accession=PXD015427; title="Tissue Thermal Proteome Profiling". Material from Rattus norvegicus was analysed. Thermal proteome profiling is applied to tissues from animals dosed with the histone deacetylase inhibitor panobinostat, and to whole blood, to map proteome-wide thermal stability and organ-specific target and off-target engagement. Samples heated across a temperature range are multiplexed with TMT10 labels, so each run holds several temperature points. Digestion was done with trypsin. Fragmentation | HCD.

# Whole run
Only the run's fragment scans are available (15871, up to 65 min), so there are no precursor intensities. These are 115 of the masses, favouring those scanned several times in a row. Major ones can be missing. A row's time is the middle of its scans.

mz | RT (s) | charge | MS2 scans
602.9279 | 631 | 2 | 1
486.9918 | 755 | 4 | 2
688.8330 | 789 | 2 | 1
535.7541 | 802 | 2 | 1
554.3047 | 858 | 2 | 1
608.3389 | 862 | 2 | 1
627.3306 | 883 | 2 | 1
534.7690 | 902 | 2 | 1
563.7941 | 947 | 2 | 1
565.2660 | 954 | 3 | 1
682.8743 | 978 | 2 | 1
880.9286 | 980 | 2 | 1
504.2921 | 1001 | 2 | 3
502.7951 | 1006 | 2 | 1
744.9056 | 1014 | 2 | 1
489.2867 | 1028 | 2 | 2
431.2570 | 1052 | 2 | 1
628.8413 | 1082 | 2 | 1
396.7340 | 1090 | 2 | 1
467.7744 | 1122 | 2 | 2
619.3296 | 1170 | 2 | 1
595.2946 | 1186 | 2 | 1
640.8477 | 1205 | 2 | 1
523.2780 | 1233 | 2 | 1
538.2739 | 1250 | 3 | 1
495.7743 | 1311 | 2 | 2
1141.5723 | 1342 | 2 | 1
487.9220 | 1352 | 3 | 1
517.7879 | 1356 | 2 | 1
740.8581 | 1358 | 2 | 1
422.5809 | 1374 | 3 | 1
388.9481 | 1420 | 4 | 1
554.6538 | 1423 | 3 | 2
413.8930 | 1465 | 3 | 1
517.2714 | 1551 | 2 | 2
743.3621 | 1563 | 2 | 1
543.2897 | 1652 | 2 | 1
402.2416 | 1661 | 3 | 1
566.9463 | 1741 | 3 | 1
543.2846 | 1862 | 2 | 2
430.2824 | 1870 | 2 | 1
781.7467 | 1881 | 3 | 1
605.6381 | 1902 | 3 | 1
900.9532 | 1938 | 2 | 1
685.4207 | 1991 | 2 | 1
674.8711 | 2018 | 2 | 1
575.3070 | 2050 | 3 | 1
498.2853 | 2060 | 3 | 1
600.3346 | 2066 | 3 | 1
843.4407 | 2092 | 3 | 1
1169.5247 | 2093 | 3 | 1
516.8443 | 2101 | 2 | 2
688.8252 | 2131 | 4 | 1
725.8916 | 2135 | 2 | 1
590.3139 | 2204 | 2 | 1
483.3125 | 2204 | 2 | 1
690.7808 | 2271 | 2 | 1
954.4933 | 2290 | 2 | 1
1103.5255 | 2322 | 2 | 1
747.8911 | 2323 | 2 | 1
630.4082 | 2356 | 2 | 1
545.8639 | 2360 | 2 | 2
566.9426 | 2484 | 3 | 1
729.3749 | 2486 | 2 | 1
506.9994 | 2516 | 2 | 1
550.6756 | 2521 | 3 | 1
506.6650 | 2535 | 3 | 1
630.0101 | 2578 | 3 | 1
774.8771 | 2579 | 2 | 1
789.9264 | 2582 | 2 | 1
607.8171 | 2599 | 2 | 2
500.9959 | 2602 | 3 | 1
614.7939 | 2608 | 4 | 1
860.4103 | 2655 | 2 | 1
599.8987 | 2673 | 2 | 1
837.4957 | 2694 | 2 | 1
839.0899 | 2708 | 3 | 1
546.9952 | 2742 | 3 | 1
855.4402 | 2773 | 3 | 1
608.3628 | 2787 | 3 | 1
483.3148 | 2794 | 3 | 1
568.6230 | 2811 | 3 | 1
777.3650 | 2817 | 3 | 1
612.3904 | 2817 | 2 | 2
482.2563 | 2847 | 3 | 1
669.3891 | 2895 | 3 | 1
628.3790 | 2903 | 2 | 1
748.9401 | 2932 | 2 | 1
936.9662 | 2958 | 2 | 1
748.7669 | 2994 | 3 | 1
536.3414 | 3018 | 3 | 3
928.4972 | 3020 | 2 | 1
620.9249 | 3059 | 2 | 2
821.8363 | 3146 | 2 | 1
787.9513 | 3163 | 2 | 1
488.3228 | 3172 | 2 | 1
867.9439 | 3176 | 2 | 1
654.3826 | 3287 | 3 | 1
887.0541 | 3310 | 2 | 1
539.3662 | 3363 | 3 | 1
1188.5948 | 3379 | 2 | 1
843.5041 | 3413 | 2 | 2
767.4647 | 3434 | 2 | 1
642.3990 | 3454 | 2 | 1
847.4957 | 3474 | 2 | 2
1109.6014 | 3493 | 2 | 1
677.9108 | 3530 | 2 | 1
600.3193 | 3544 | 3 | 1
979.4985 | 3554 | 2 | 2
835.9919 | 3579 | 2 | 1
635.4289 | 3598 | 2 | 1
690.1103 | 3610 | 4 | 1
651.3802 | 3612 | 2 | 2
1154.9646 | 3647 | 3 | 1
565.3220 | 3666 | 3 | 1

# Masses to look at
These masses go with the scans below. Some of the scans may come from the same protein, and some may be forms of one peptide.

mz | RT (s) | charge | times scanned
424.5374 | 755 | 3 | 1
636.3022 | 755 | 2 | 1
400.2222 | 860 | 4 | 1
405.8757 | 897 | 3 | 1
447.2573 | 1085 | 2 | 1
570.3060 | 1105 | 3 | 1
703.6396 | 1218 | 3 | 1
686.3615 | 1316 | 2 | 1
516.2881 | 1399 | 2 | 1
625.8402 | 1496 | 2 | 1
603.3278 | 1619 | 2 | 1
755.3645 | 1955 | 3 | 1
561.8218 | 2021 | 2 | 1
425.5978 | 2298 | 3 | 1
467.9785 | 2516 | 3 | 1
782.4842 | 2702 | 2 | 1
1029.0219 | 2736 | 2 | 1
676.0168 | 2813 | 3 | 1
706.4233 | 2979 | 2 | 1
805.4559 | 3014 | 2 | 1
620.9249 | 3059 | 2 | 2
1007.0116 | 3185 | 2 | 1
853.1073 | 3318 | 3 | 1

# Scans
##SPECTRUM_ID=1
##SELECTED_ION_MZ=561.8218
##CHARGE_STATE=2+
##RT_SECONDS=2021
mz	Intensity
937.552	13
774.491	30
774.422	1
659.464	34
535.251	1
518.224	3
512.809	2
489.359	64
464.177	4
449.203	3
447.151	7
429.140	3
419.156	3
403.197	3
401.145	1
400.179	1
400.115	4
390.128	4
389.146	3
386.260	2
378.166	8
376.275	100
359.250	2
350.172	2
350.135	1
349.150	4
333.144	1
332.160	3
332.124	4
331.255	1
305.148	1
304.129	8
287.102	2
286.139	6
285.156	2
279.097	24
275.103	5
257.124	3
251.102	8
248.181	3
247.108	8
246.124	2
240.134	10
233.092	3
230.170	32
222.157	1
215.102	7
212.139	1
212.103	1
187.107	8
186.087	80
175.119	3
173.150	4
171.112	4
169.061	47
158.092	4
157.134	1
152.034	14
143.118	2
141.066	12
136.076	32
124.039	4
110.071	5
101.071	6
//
Assignment: GQYDVAIK[TMT6plex] (95%)
Annotation: 376.275 y1, 186.087 b2, 489.359 y2, 169.061 b2-NH3, 659.464 y4, 230.170 intact tag, 136.076 immonium Y, 774.491 y5, 279.097 internal-YD, 937.552 y6, 378.166 internal-YDV, 251.102 internal-YD-CO, 187.107 internal-DV-CO, 447.151 b4-NH3, 215.102 internal-DV, 101.071 immonium Q, 286.139 internal-DVA, 332.124 b3-NH3, 158.092 a2, 349.150 b3, 171.112 internal-VA, 464.177 b4, 449.203 internal-YDVA, 143.118 internal-VA-CO, 359.250 y1-NH3

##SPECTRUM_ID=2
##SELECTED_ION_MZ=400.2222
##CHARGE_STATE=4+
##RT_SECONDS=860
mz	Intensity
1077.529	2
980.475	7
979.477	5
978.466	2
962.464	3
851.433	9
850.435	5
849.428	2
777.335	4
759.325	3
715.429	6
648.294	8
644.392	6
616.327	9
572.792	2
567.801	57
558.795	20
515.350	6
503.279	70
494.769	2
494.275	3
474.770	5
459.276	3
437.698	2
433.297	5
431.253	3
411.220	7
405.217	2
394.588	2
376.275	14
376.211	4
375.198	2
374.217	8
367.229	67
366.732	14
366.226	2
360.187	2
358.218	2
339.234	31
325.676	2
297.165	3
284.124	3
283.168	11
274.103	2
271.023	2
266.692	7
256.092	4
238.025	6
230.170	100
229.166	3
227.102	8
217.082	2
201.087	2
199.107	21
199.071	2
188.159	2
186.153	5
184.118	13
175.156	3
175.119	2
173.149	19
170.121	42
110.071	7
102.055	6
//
Assignment: [TMT6plex]-HPEGSEAERK[TMT6plex] (99%)
Annotation: 230.170 intact tag, 503.279 y7++, 367.229 b1, 567.801 y8++, 339.234 a1, 199.107 internal-PE-CO, 558.795 y8-H2O++, 376.275 y1, 366.732 y4++, 184.118 b1++, 616.327 y9++, 227.102 internal-PE, 110.071 immonium H, 266.692 y2++, 411.220 y9+++, 515.350 y2-NH3, 102.055 immonium E, 715.429 y4-NH3, 644.392 y3-NH3, 474.770 y6++, 256.092 internal-EGS-H2O, 431.253 y5++, 297.165 b3++, 284.124 internal-PEG, 494.275 y7-H2O++, 201.087 internal-EA, 325.676 b4++, 494.769 y7-NH3++, 360.187 b5-H2O++, 274.103 internal-EGS, 217.082 internal-SE, 358.218 y4-NH3++, 199.071 internal-SE-H2O

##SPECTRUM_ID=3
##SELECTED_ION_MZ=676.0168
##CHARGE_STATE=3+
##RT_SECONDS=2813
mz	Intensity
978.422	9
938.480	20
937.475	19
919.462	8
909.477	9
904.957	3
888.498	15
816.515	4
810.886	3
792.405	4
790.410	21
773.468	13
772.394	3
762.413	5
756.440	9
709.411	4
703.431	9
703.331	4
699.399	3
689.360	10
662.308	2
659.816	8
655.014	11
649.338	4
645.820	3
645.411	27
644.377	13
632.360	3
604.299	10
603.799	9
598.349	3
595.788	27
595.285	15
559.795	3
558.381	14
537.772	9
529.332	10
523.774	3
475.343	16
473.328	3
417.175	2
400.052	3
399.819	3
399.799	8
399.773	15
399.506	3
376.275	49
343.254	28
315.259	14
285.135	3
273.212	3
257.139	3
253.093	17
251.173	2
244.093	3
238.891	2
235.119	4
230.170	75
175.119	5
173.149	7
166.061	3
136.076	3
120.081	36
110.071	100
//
Assignment: [TMT6plex]-LWC[Carbamidomethyl]TFHDQSM[Oxidation]VK[TMT6plex] (99%)
Annotation: 110.071 immonium H, 230.170 intact tag, 376.275 y1, 120.081 immonium F, 343.254 b1, 645.411 y4-CH4SO, 790.410 b4, 938.480 b5 isotope, 937.475 b5, 253.093 internal-HD, 475.343 y2, 595.285 b7++, 888.498 y6-CH4SO, 558.381 y3-CH4SO, 315.259 a1, 773.468 y5-CH4SO, 689.360 b3, 529.332 b2, 537.772 b6++, 909.477 a5, 919.462 b5-H2O, 762.413 a4, 709.411 y4, 772.394 b4-H2O, 257.139 internal-FH-CO, 244.093 internal-DQ, 285.135 internal-FH

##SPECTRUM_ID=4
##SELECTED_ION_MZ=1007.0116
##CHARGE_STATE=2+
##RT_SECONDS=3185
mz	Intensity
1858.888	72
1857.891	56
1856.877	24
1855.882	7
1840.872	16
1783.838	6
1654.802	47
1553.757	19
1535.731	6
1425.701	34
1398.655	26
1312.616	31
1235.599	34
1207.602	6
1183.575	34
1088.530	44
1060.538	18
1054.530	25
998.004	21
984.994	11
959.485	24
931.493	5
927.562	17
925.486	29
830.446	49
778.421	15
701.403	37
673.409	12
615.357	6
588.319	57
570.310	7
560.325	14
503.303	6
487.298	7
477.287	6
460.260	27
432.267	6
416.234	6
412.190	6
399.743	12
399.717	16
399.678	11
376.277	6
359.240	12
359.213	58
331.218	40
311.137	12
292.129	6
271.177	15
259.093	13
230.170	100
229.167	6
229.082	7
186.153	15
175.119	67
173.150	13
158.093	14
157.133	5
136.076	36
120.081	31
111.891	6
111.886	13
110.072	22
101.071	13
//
Assignment: [TMT6plex]-ETQLEEEFYQQALR (99%)
Annotation: 230.170 intact tag, 175.119 y1, 359.213 b1, 588.319 b3, 830.446 b5, 1088.530 b7, 331.218 a1, 701.403 b4, 136.076 immonium Y, 1425.701 y11, 1235.599 b8, 1183.575 y9, 1312.616 y10, 120.081 immonium F, 925.486 y7, 460.260 b2, 1398.655 b9, 1054.530 y8, 959.485 b6, 998.004 parent-H2O++, 1553.757 y12, 1060.538 a7, 271.177 y2-NH3, 778.421 y6, 560.325 a3, 158.093 y1-NH3, 259.093 internal-EE, 101.071 immonium Q, 673.409 a4, 311.137 internal-FY, 359.240 y3, 487.298 y4, 570.310 b3-H2O, 615.357 y5, 1207.602 a8, 292.129 internal-YQ, 432.267 a2, 931.493 a6

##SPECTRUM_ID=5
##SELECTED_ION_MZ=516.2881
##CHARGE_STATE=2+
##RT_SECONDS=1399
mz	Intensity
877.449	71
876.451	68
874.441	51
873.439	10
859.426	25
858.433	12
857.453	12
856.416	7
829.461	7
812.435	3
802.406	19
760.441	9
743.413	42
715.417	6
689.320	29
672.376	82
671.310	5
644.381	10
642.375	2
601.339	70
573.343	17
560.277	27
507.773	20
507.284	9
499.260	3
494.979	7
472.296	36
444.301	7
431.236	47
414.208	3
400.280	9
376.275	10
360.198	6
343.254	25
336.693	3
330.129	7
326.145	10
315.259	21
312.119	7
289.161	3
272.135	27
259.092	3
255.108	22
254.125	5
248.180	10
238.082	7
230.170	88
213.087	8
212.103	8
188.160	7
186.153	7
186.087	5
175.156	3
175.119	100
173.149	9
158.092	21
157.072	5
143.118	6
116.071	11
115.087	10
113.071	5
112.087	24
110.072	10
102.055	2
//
Assignment: [TMT6plex]-LEEAANR (99%)
Annotation: 175.119 y1, 230.170 intact tag, 672.376 b4, 601.339 b3, 431.236 y4, 743.413 b5, 472.296 b2, 689.320 y6, 560.277 y5, 272.135 y2-NH3, 343.254 b1, 112.087 immonium R-NH3, 158.092 y1-NH3, 315.259 a1, 507.773 parent-NH3++, 573.343 a3, 857.453 b6, 644.381 a4, 507.284 parent-H2O++, 444.301 a2, 312.119 internal-EEA-H2O, 829.461 a6, 330.129 internal-EEA, 360.198 y3, 715.417 a5, 671.310 y6-H2O, 186.087 internal-AN, 259.092 internal-EE, 414.208 y4-NH3, 289.161 y2, 102.055 immonium E

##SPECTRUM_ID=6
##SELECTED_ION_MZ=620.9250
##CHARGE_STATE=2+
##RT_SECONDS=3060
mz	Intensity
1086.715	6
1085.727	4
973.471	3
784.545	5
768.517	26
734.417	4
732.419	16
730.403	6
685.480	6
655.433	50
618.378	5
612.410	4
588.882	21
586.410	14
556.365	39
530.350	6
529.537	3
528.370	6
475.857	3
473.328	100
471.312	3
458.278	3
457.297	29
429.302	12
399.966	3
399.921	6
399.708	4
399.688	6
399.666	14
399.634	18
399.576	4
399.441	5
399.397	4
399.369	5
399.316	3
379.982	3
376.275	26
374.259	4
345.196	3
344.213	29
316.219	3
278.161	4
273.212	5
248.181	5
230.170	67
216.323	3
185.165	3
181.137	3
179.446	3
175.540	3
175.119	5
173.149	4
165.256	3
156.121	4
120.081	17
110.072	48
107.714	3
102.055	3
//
Assignment: [TMT6plex]-NLVVIPK[TMT6plex] (99%)
Annotation: 473.328 y2, 230.170 intact tag, 655.433 b4, 556.365 b3, 344.213 b1, 457.297 b2, 376.275 y1, 768.517 b5, 586.410 y3, 429.302 a2, 685.480 y4, 528.370 a3, 784.545 y5, 612.410 parent-NH3++, 316.219 a1

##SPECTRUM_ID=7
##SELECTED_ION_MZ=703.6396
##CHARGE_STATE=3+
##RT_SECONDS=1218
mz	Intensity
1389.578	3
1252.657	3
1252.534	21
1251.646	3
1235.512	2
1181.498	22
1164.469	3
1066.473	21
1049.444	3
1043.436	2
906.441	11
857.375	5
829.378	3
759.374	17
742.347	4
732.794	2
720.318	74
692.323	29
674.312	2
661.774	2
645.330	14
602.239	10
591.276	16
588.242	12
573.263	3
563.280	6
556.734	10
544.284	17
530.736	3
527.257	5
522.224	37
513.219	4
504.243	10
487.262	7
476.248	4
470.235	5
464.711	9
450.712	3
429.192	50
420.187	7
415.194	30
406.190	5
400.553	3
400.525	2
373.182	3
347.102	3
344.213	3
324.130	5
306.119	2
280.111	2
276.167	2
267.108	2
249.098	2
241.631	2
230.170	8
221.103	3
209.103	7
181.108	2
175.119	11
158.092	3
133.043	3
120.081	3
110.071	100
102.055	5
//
Assignment: [TMT6plex]-GGC[Carbamidomethyl]SEHADC[Carbamidomethyl]FNTGPNTR (99%)
Annotation: 110.071 immonium H, 720.318 b5, 429.192 b6++, 522.224 b8++, 692.323 a5, 1181.498 y10, 1066.473 y9, 1252.534 y11, 544.284 y5, 759.374 y7, 591.276 b4, 645.330 y6, 906.441 y8, 175.119 y1, 504.243 b3, 602.239 b9++, 464.711 b7++, 230.170 intact tag, 487.262 y4, 420.187 b6-H2O++, 209.103 internal-HA, 563.280 a4, 527.257 y5-NH3, 857.375 b6, 324.130 internal-HAD, 470.235 y4-NH3, 102.055 immonium E, 513.219 b8-H2O++, 742.347 y7-NH3, 476.248 a3, 373.182 y3-NH3, 1049.444 y9-NH3, 1164.469 y10-NH3, 344.213 b2, 829.378 a6, 347.102 internal-ADC[Carbamidomethyl], 133.043 immonium C(cam), 573.263 b4-H2O, 120.081 immonium F, 158.092 y1-NH3, 1043.436 b8, 732.794 b11++, 267.108 internal-EH, 276.167 y2, 249.098 internal-EH-H2O, 181.108 internal-HA-CO, 1235.512 y11-NH3

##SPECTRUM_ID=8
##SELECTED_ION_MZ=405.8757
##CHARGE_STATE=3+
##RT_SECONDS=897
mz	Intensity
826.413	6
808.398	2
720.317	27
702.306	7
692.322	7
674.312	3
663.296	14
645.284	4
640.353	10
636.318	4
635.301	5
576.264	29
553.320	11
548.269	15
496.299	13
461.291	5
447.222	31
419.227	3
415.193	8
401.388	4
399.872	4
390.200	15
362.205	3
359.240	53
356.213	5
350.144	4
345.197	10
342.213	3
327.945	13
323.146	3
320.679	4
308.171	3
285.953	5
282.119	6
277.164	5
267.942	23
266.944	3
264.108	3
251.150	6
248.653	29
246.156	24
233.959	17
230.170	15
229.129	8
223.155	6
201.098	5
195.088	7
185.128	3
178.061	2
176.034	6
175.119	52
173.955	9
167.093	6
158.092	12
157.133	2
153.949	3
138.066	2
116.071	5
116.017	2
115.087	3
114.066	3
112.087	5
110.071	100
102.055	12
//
Assignment: [TMT6plex]-C[Carbamidomethyl]GESGHLAR (99%)
Annotation: 110.071 immonium H, 359.240 y3, 175.119 y1, 447.222 b2, 576.264 b3, 248.653 y4++, 720.317 b5, 246.156 y2, 230.170 intact tag, 390.200 b1, 548.269 a3, 663.296 b4, 496.299 y4, 102.055 immonium E, 158.092 y1-NH3, 553.320 y5, 640.353 y6, 229.129 y2-NH3, 702.306 b5-H2O, 195.088 internal-GH, 692.322 a5, 167.093 internal-GH-CO, 282.119 internal-SGH, 251.150 internal-HL, 223.155 internal-HL-CO, 826.413 y8, 635.301 a4, 277.164 y5++, 112.087 immonium R-NH3, 399.872 parent-H2O+++, 645.284 b4-H2O, 320.679 y6++, 419.227 a2, 342.213 y3-NH3, 185.128 internal-LA, 362.205 a1, 264.108 internal-SGH-H2O, 308.171 internal-GHL, 808.398 y8-H2O, 157.133 internal-LA-CO

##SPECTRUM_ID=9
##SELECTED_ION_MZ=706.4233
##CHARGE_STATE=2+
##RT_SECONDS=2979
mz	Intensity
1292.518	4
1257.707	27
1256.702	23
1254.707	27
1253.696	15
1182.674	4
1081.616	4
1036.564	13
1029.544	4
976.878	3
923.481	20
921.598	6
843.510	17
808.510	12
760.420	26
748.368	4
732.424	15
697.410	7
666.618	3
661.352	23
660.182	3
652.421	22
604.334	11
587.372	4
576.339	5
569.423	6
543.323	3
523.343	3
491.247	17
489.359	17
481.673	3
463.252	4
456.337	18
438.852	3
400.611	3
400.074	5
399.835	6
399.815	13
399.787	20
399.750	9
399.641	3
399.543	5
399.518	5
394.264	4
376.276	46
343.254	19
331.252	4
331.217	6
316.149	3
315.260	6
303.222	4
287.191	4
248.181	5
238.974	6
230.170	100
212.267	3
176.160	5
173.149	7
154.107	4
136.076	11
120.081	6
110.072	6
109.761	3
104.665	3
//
Assignment: [TMT6plex]-TC[Carbamidomethyl]LGVYIK[TMT6plex] (99%)
Annotation: 230.170 intact tag, 376.276 y1, 760.420 b5, 661.352 b4, 652.421 y3, 923.481 b6, 489.359 y2, 491.247 b2, 732.424 a5, 1036.564 b7, 808.510 y5, 136.076 immonium Y, 604.334 b3, 697.410 parent-H2O++, 921.598 y6, 331.217 b1, 576.339 a3, 303.222 a1, 1081.616 y7, 463.252 a2

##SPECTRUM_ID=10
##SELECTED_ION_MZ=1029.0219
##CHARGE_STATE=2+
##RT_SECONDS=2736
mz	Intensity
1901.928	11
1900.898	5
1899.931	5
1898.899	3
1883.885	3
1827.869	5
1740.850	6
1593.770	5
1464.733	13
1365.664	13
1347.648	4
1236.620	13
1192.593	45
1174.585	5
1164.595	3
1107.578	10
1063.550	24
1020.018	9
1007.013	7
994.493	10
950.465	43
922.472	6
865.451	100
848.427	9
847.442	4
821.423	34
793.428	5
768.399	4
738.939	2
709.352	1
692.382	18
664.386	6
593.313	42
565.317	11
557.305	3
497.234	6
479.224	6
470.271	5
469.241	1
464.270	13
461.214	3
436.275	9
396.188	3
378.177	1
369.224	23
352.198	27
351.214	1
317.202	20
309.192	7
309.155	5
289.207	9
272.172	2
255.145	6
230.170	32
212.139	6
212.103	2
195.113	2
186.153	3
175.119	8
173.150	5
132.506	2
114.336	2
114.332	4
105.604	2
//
Assignment: [TMT6plex]-SFEVEEIEPPNSTPPR (99%)
Annotation: 865.451 y8, 1192.593 b8, 950.465 b6, 593.313 b3, 821.423 b5, 230.170 intact tag, 352.198 y3-NH3, 1063.550 b7, 369.224 y3, 317.202 b1, 692.382 b4, 1365.664 y12, 464.270 b2, 1236.620 y11, 1464.733 y13, 565.317 a3, 994.493 y9, 1107.578 y10, 289.207 a1, 436.275 a2, 848.427 y8-NH3, 1020.018 parent-H2O++, 175.119 y1, 255.145 y2-NH3, 1740.850 y15, 664.386 a4, 922.472 a6, 497.234 internal-PPNST, 309.155 internal-PPN, 470.271 y4, 1174.585 b8-H2O, 793.428 a5, 1593.770 y14, 768.399 y7, 847.442 y8-H2O, 1347.648 y12-H2O, 557.305 y5, 396.188 internal-PPNS, 1164.595 a8, 272.172 y2, 195.113 internal-PP, 212.103 internal-PN, 351.214 y3-H2O

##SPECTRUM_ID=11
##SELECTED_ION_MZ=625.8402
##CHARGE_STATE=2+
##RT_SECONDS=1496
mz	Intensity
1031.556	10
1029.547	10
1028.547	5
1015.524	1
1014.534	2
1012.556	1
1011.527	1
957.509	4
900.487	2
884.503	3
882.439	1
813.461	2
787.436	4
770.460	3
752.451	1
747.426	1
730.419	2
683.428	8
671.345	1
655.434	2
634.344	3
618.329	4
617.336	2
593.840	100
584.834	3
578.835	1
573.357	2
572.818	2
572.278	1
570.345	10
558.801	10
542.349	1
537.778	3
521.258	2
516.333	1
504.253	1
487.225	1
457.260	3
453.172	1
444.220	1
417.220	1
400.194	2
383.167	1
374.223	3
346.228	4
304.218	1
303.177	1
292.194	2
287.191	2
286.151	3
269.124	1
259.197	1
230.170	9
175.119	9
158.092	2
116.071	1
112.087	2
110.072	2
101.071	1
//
Assignment: [TMT6plex]-GSM[Oxidation]LISNQR (90%)
Annotation: 593.840 parent-CH4SO++, 570.345 b4-CH4SO, 175.119 y1, 230.170 intact tag, 683.428 b5-CH4SO, 346.228 a2, 457.260 b3-CH4SO, 770.460 b6-CH4SO, 884.503 b7-CH4SO, 634.344 b4, 286.151 y2-NH3, 374.223 b2, 730.419 y6, 158.092 y1-NH3, 287.191 b1, 900.487 y8-CH4SO, 813.461 y7-CH4SO, 400.194 y3-NH3, 617.336 y5, 112.087 immonium R-NH3, 521.258 b3, 303.177 y2, 504.253 y4, 1012.556 b8-CH4SO, 101.071 immonium Q, 417.220 y3, 487.225 y4-NH3, 747.426 b5, 259.197 a1

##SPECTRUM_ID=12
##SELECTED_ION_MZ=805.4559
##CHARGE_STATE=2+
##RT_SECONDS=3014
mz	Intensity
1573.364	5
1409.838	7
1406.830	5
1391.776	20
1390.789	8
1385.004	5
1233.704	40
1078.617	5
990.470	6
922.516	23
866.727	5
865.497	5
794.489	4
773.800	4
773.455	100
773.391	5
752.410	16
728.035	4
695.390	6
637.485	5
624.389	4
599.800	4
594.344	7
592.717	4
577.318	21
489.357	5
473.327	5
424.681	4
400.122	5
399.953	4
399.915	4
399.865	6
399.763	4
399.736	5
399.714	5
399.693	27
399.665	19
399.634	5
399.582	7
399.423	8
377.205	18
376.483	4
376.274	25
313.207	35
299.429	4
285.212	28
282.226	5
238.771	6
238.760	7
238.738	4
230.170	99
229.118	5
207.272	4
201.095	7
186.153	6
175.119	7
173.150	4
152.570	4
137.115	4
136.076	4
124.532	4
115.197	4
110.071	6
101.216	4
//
Assignment: [TMT6plex]-M[Oxidation]PTLGLGTW[Dioxidation]K[TMT6plex] (90%)
Annotation: 773.455 parent-CH4SO++, 230.170 intact tag, 1233.704 y9, 376.274 y1, 922.516 y6, 577.318 y2-NH3, 377.205 b1, 752.410 y4, 594.344 y2, 695.390 y3, 865.497 y5, 624.389 b4-CH4SO

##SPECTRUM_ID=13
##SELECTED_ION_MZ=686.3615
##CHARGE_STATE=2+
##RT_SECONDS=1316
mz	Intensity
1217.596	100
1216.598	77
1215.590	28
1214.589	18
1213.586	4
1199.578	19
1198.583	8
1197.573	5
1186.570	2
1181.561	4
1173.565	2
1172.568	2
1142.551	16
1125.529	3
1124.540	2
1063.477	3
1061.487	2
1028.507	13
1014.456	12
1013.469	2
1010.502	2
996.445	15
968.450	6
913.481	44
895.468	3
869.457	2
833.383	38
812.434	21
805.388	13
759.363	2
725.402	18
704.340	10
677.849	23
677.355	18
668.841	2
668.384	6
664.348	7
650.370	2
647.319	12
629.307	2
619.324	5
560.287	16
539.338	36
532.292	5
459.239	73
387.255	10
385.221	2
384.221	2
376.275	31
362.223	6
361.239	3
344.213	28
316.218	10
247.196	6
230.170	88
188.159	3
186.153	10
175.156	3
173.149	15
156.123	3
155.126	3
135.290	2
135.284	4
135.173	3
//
Assignment: [TMT6plex]-NDTSGEYK[TMT6plex] (99%)
Annotation: 230.170 intact tag, 459.239 b2, 913.481 y6, 833.383 b6, 539.338 y2, 376.275 y1, 344.213 b1, 677.849 parent-NH3++, 812.434 y5, 725.402 y4, 677.355 parent-H2O++, 560.287 b3, 996.445 b7, 1028.507 y7, 805.388 a6, 647.319 b4, 316.218 a1, 704.340 b5, 968.450 a7, 668.384 y3, 619.324 a4, 532.292 a3, 895.468 y6-H2O, 1010.502 y7-H2O, 629.307 b4-H2O, 650.370 y3-H2O

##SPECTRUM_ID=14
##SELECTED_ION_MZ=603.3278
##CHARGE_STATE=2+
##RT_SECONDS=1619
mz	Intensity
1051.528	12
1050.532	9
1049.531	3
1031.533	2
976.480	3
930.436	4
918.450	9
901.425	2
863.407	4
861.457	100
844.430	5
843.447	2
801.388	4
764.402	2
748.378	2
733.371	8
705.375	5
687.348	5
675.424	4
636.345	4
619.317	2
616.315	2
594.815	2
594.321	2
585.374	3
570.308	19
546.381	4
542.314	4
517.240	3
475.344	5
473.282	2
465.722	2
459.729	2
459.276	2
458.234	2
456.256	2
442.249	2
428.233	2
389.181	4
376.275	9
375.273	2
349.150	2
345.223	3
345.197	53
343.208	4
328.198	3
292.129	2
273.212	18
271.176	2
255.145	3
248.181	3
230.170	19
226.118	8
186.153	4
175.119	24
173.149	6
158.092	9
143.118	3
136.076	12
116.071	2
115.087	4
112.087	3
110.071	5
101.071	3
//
Assignment: [TMT6plex]-DPQYQGLR (99%)
Annotation: 861.457 y7, 345.197 b1, 175.119 y1, 230.170 intact tag, 570.308 b3, 136.076 immonium Y, 918.450 b6, 158.092 y1-NH3, 733.371 b4, 226.118 internal-PQ, 844.430 y7-NH3, 705.375 a4, 687.348 internal-PQYQGL, 636.345 y5, 542.314 a3, 389.181 internal-PQY, 328.198 y3-NH3, 345.223 y3, 112.087 immonium R-NH3, 101.071 immonium Q, 517.240 internal-PQYQ, 271.176 y2-NH3, 594.321 parent-H2O++, 292.129 internal-QY, 901.425 b6-NH3, 349.150 internal-YQG, 442.249 b2, 473.282 y4, 594.815 parent-NH3++, 619.317 y5-NH3, 456.256 y4-NH3, 764.402 y6, 1031.533 b7

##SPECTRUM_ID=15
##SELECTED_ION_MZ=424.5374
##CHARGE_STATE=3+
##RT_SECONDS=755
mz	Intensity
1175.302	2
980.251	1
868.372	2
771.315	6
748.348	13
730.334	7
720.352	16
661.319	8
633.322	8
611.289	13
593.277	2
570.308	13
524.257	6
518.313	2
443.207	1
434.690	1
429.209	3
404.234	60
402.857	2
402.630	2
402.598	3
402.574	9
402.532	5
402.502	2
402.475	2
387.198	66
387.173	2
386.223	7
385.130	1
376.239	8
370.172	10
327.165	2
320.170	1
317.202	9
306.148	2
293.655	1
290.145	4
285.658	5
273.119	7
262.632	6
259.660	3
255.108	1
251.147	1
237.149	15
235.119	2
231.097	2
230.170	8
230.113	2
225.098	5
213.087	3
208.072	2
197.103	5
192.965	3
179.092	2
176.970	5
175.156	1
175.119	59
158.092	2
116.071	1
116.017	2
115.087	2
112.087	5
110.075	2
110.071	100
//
Assignment: [TMT6plex]-SSPC[Carbamidomethyl]SHPDR (99%)
Annotation: 110.071 immonium H, 387.198 y3, 404.234 b2, 175.119 y1, 720.352 a5, 611.289 y5, 748.348 b5, 370.172 y3-NH3, 317.202 b1, 376.239 a2, 230.170 intact tag, 661.319 b4, 633.322 a4, 386.223 b2-H2O, 273.119 y2-NH3, 730.334 b5-H2O, 771.315 y6, 524.257 y4, 262.632 y4++, 225.098 internal-SH, 197.103 internal-SH-CO, 112.087 immonium R-NH3, 290.145 y2, 213.087 internal-PD, 306.148 y5++, 593.277 y5-H2O, 868.372 y7, 158.092 y1-NH3, 235.119 internal-HP, 385.130 internal-C[Carbamidomethyl]SH, 443.207 b6++, 434.690 y7++

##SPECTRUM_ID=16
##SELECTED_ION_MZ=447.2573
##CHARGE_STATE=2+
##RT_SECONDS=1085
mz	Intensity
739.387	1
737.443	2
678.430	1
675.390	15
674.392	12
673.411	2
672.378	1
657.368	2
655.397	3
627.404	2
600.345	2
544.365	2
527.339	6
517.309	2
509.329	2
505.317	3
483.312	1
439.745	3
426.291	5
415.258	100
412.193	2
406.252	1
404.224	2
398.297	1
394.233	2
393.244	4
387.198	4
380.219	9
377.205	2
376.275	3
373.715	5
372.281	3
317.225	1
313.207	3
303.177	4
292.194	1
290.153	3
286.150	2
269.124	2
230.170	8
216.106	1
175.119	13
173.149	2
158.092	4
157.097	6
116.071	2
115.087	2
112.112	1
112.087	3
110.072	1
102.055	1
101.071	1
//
Assignment: no reliable match

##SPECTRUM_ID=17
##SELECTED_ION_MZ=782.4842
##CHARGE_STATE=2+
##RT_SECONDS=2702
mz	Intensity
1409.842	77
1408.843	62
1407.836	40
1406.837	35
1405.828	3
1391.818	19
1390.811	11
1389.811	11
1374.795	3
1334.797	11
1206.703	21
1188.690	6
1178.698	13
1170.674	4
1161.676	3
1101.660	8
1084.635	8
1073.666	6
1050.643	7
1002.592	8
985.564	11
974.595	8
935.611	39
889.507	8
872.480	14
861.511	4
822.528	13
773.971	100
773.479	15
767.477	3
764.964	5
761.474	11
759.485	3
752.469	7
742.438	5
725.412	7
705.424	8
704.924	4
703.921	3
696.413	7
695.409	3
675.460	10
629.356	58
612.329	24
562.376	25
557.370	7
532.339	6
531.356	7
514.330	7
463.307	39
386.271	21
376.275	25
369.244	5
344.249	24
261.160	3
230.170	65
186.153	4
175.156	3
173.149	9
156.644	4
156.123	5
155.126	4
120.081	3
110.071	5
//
Assignment: [TMT6plex]-RQDLFIVSK[TMT6plex] (99%)
Annotation: 773.971 parent-NH3++, 230.170 intact tag, 629.356 b3, 935.611 y6, 463.307 y2, 376.275 y1, 562.376 y3, 612.329 b3-NH3, 386.271 b1, 773.479 parent-H2O++, 872.480 b5-NH3, 1178.698 y8, 822.528 y5, 985.564 b6-NH3, 675.460 y4, 1101.660 b7, 1002.592 b6, 974.595 a6, 1084.635 b7-NH3, 889.507 b5, 725.412 b4-NH3, 514.330 b2, 1050.643 y7, 1073.666 a7, 1188.690 b8, 742.438 b4, 861.511 a5, 1170.674 b8-H2O, 1161.676 y8-NH3, 261.160 internal-LF, 120.081 immonium F

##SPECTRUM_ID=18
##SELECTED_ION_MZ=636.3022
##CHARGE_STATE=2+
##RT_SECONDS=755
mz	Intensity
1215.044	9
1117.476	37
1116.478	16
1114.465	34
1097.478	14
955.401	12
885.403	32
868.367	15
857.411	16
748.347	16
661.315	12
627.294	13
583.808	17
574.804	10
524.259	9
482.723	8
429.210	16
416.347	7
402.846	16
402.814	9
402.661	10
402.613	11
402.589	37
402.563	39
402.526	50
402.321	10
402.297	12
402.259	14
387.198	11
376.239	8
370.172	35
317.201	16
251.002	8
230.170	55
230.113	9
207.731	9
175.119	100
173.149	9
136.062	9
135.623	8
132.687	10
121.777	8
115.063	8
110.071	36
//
The same neutral mass as scan 15, at another charge and at about the same time. The peaks in common include scan 15's b1, b4, b5, y1, y3, y4 and y7.
Assignment: [TMT6plex]-SSPC[Carbamidomethyl]SHPDR (99%)
Annotation: 175.119 y1, 230.170 intact tag, 110.071 immonium H, 370.172 y3-NH3, 885.403 b6, 317.201 b1, 857.411 a6, 748.347 b5, 868.367 y7, 1097.478 b8, 627.294 parent-H2O++, 955.401 y8, 661.315 b4, 387.198 y3, 524.259 y4, 376.239 a2, 482.723 b7-H2O++

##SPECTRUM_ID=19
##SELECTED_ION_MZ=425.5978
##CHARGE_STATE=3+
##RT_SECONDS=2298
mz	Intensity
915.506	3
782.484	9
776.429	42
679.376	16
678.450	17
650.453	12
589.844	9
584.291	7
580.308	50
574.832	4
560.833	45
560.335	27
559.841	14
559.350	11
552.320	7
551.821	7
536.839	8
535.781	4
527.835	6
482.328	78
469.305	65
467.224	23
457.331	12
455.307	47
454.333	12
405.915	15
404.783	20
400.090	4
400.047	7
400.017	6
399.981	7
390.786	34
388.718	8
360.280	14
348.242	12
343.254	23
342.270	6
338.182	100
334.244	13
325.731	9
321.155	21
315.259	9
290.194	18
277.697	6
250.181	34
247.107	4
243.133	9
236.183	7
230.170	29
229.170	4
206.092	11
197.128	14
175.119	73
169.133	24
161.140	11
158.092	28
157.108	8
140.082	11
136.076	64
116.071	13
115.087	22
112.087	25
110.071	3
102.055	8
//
Assignment: [TMT6plex]-IRPVLEYR (99%)
Annotation: 338.182 y2, 482.328 b2-NH3, 175.119 y1, 469.305 b6++, 136.076 immonium Y, 580.308 y4, 776.429 y6, 250.181 b2++, 230.170 intact tag, 158.092 y1-NH3, 112.087 immonium R-NH3, 169.133 internal-PV-CO, 467.224 y3, 343.254 b1, 321.155 y2-NH3, 404.783 b5++, 290.194 b3-NH3++, 678.450 b4-NH3, 679.376 y5, 197.128 internal-PV, 348.242 b4++, 315.259 a1, 243.133 internal-LE, 388.718 y6++, 102.055 immonium E, 157.108 y1-H2O, 915.506 y7-NH3

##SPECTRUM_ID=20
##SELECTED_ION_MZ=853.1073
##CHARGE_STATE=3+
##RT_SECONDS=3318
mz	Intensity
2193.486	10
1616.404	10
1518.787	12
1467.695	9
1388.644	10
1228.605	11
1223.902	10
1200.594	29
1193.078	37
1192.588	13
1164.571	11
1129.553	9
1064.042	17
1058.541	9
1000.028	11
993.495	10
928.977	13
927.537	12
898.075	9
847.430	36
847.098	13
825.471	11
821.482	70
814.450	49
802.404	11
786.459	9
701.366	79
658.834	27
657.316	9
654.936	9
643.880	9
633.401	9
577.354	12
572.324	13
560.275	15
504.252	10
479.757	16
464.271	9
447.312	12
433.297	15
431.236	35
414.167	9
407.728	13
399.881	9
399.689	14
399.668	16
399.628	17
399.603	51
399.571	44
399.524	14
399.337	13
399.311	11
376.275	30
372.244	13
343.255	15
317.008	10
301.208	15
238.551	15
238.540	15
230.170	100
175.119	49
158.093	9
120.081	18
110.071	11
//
Compared with scan 5, this peptide measures about 1525.74 Da heavier. The peaks in common include that scan's y1, y4 and y5.
Assignment: [TMT6plex]-AAAEELLQGEASAERLEEAANR (99%)
Annotation: 230.170 intact tag, 701.366 b5, 814.450 b6, 175.119 y1, 847.430 parent-NH3+++, 431.236 y4, 658.834 y12++, 1064.042 b18++, 479.757 y8++, 560.275 y5, 301.208 b1, 928.977 y17++, 847.098 parent-H2O+++, 572.324 b4, 372.244 b2, 927.537 b7, 802.404 y7, 993.495 y18++, 786.459 a6, 158.093 y1-NH3

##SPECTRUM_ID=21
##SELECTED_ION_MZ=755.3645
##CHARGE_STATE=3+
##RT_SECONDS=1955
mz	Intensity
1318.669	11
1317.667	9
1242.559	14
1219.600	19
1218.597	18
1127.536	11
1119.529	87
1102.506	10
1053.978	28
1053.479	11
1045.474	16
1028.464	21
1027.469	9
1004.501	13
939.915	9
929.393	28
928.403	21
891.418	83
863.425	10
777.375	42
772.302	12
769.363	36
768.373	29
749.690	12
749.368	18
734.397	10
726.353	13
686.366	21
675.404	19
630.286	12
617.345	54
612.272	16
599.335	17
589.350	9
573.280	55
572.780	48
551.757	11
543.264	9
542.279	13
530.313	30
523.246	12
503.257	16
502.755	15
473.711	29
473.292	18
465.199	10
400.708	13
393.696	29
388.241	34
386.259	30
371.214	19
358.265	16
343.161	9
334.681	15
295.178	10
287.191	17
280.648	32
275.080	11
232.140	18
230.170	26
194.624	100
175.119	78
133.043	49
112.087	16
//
Assignment: unassigned

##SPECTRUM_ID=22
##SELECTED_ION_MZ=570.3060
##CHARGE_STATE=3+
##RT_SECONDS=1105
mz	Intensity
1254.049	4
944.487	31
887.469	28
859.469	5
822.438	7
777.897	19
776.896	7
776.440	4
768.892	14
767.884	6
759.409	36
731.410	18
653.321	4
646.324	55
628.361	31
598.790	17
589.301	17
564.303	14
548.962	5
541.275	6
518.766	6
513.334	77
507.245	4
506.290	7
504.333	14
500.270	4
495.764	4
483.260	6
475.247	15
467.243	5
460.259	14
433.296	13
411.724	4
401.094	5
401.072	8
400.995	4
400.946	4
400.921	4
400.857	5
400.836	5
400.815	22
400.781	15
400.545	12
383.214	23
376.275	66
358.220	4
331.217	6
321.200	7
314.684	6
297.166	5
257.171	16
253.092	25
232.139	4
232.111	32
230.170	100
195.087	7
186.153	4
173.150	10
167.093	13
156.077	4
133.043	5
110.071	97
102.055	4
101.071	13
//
Assignment: [TMT6plex]-TEEGLQGHDHK[TMT6plex] (99%)
Annotation: 230.170 intact tag, 110.071 immonium H, 513.334 y2, 376.275 y1, 646.324 b4, 759.409 b5, 944.487 b7, 628.361 y3, 887.469 b6, 253.092 internal-HD, 383.214 y4++, 731.410 a5, 598.790 b9++, 589.301 b3, 257.171 y2++, 460.259 b2, 564.303 parent-H2O+++, 101.071 immonium Q, 167.093 internal-GH-CO, 195.087 internal-GH, 822.438 y5, 541.275 b8++, 314.684 y3++, 331.217 b1, 467.243 y6-NH3++, 859.469 a6, 411.724 y5++, 102.055 immonium E

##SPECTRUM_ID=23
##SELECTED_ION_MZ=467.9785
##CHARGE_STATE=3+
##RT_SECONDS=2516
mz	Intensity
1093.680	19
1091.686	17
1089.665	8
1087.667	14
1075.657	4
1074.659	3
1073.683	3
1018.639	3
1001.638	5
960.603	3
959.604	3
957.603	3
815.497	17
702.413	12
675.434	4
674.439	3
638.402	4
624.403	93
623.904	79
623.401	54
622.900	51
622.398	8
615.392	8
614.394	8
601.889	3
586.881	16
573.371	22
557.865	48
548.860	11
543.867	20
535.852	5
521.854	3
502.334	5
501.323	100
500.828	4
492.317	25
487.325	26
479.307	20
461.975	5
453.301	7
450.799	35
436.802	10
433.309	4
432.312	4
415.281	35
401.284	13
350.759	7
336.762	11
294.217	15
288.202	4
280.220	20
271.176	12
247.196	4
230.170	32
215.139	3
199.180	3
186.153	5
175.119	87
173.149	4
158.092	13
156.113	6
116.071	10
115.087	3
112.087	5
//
Assignment: [TMT6plex]-K[TMT6plex]LEATLIR (99%)
Annotation: 501.323 b5++, 175.119 y1, 557.865 b6++, 450.799 b4++, 415.281 b3++, 230.170 intact tag, 492.317 b5-H2O++, 573.371 y5, 815.497 y7, 294.217 b1++, 158.092 y1-NH3, 401.284 y3, 702.413 y6, 271.176 y2-NH3, 548.860 b6-H2O++, 350.759 b2++, 1001.638 b5, 112.087 immonium R-NH3, 502.334 y4, 461.975 parent-H2O+++, 288.202 y2, 215.139 internal-TL

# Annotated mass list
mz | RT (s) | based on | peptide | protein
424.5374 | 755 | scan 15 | [TMT6plex]-SSPC[Carbamidomethyl]SHPDR | Stab1
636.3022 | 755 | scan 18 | [TMT6plex]-SSPC[Carbamidomethyl]SHPDR | Stab1
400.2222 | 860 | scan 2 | [TMT6plex]-HPEGSEAERK[TMT6plex] | Tgm1
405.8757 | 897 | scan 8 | [TMT6plex]-C[Carbamidomethyl]GESGHLAR | Cnbp
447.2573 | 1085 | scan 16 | unknown | -
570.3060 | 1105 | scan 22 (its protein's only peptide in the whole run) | [TMT6plex]-TEEGLQGHDHK[TMT6plex] | Ndufaf1 (rests on one peptide)
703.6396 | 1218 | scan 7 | [TMT6plex]-GGC[Carbamidomethyl]SEHADC[Carbamidomethyl]FNTGPNTR | Stab1
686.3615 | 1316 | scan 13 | [TMT6plex]-NDTSGEYK[TMT6plex] | Anxa6
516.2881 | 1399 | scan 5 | [TMT6plex]-LEEAANR | Tbcc
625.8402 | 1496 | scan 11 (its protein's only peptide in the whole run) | [TMT6plex]-GSM[Oxidation]LISNQR | Cd244 (rests on one peptide)
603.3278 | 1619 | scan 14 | [TMT6plex]-DPQYQGLR | Sars2
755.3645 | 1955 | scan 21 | unknown | -
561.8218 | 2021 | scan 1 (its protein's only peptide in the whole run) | GQYDVAIK[TMT6plex] | Btk (rests on one peptide)
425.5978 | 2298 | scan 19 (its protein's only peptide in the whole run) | [TMT6plex]-IRPVLEYR | Cmtr1 (rests on one peptide)
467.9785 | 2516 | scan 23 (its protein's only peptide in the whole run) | [TMT6plex]-K[TMT6plex]LEATLIR | Dpp7 (rests on one peptide)
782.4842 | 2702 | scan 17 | [TMT6plex]-RQDLFIVSK[TMT6plex] | Akr1b1
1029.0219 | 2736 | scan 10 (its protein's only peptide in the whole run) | [TMT6plex]-SFEVEEIEPPNSTPPR | Septin9 (rests on one peptide)
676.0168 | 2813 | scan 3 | [TMT6plex]-LWC[Carbamidomethyl]TFHDQSM[Oxidation]VK[TMT6plex] | Akr1b1
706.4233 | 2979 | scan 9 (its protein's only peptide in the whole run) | [TMT6plex]-TC[Carbamidomethyl]LGVYIK[TMT6plex] | Art2a (or a close relative) (rests on one peptide)
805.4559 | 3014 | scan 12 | [TMT6plex]-M[Oxidation]PTLGLGTW[Dioxidation]K[TMT6plex] | Akr1b1
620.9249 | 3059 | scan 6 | [TMT6plex]-NLVVIPK[TMT6plex] | Akr1b1
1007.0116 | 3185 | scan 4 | [TMT6plex]-ETQLEEEFYQQALR | Sars2
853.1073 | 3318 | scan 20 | [TMT6plex]-AAAEELLQGEASAERLEEAANR | Tbcc

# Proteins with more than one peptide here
- Scans 3, 6, 12 and 17: 4 peptides of Aldo-keto reductase family 1 member B1 (Akr1b1, P07943). These scans cover residues 13-22, 70-90 and 257-263 of its 316 residues.
- Scans 4 and 14: 2 peptides of Serine--tRNA ligase, mitochondrial (Sars2, D3ZM09). These scans cover residues 132-139 and 156-169 of its 518 residues.
- Scans 5 and 20: 2 peptides of Tubulin-specific chaperone C (Tbcc, M0R7S2). These scans cover residues 68-89 of its 340 residues.
- Scans 7, 15 and 18: 2 peptides of Stabilin 1 (Stab1, D3ZWH1). These scans cover residues 964-972 and 2242-2258 of its 2671 residues.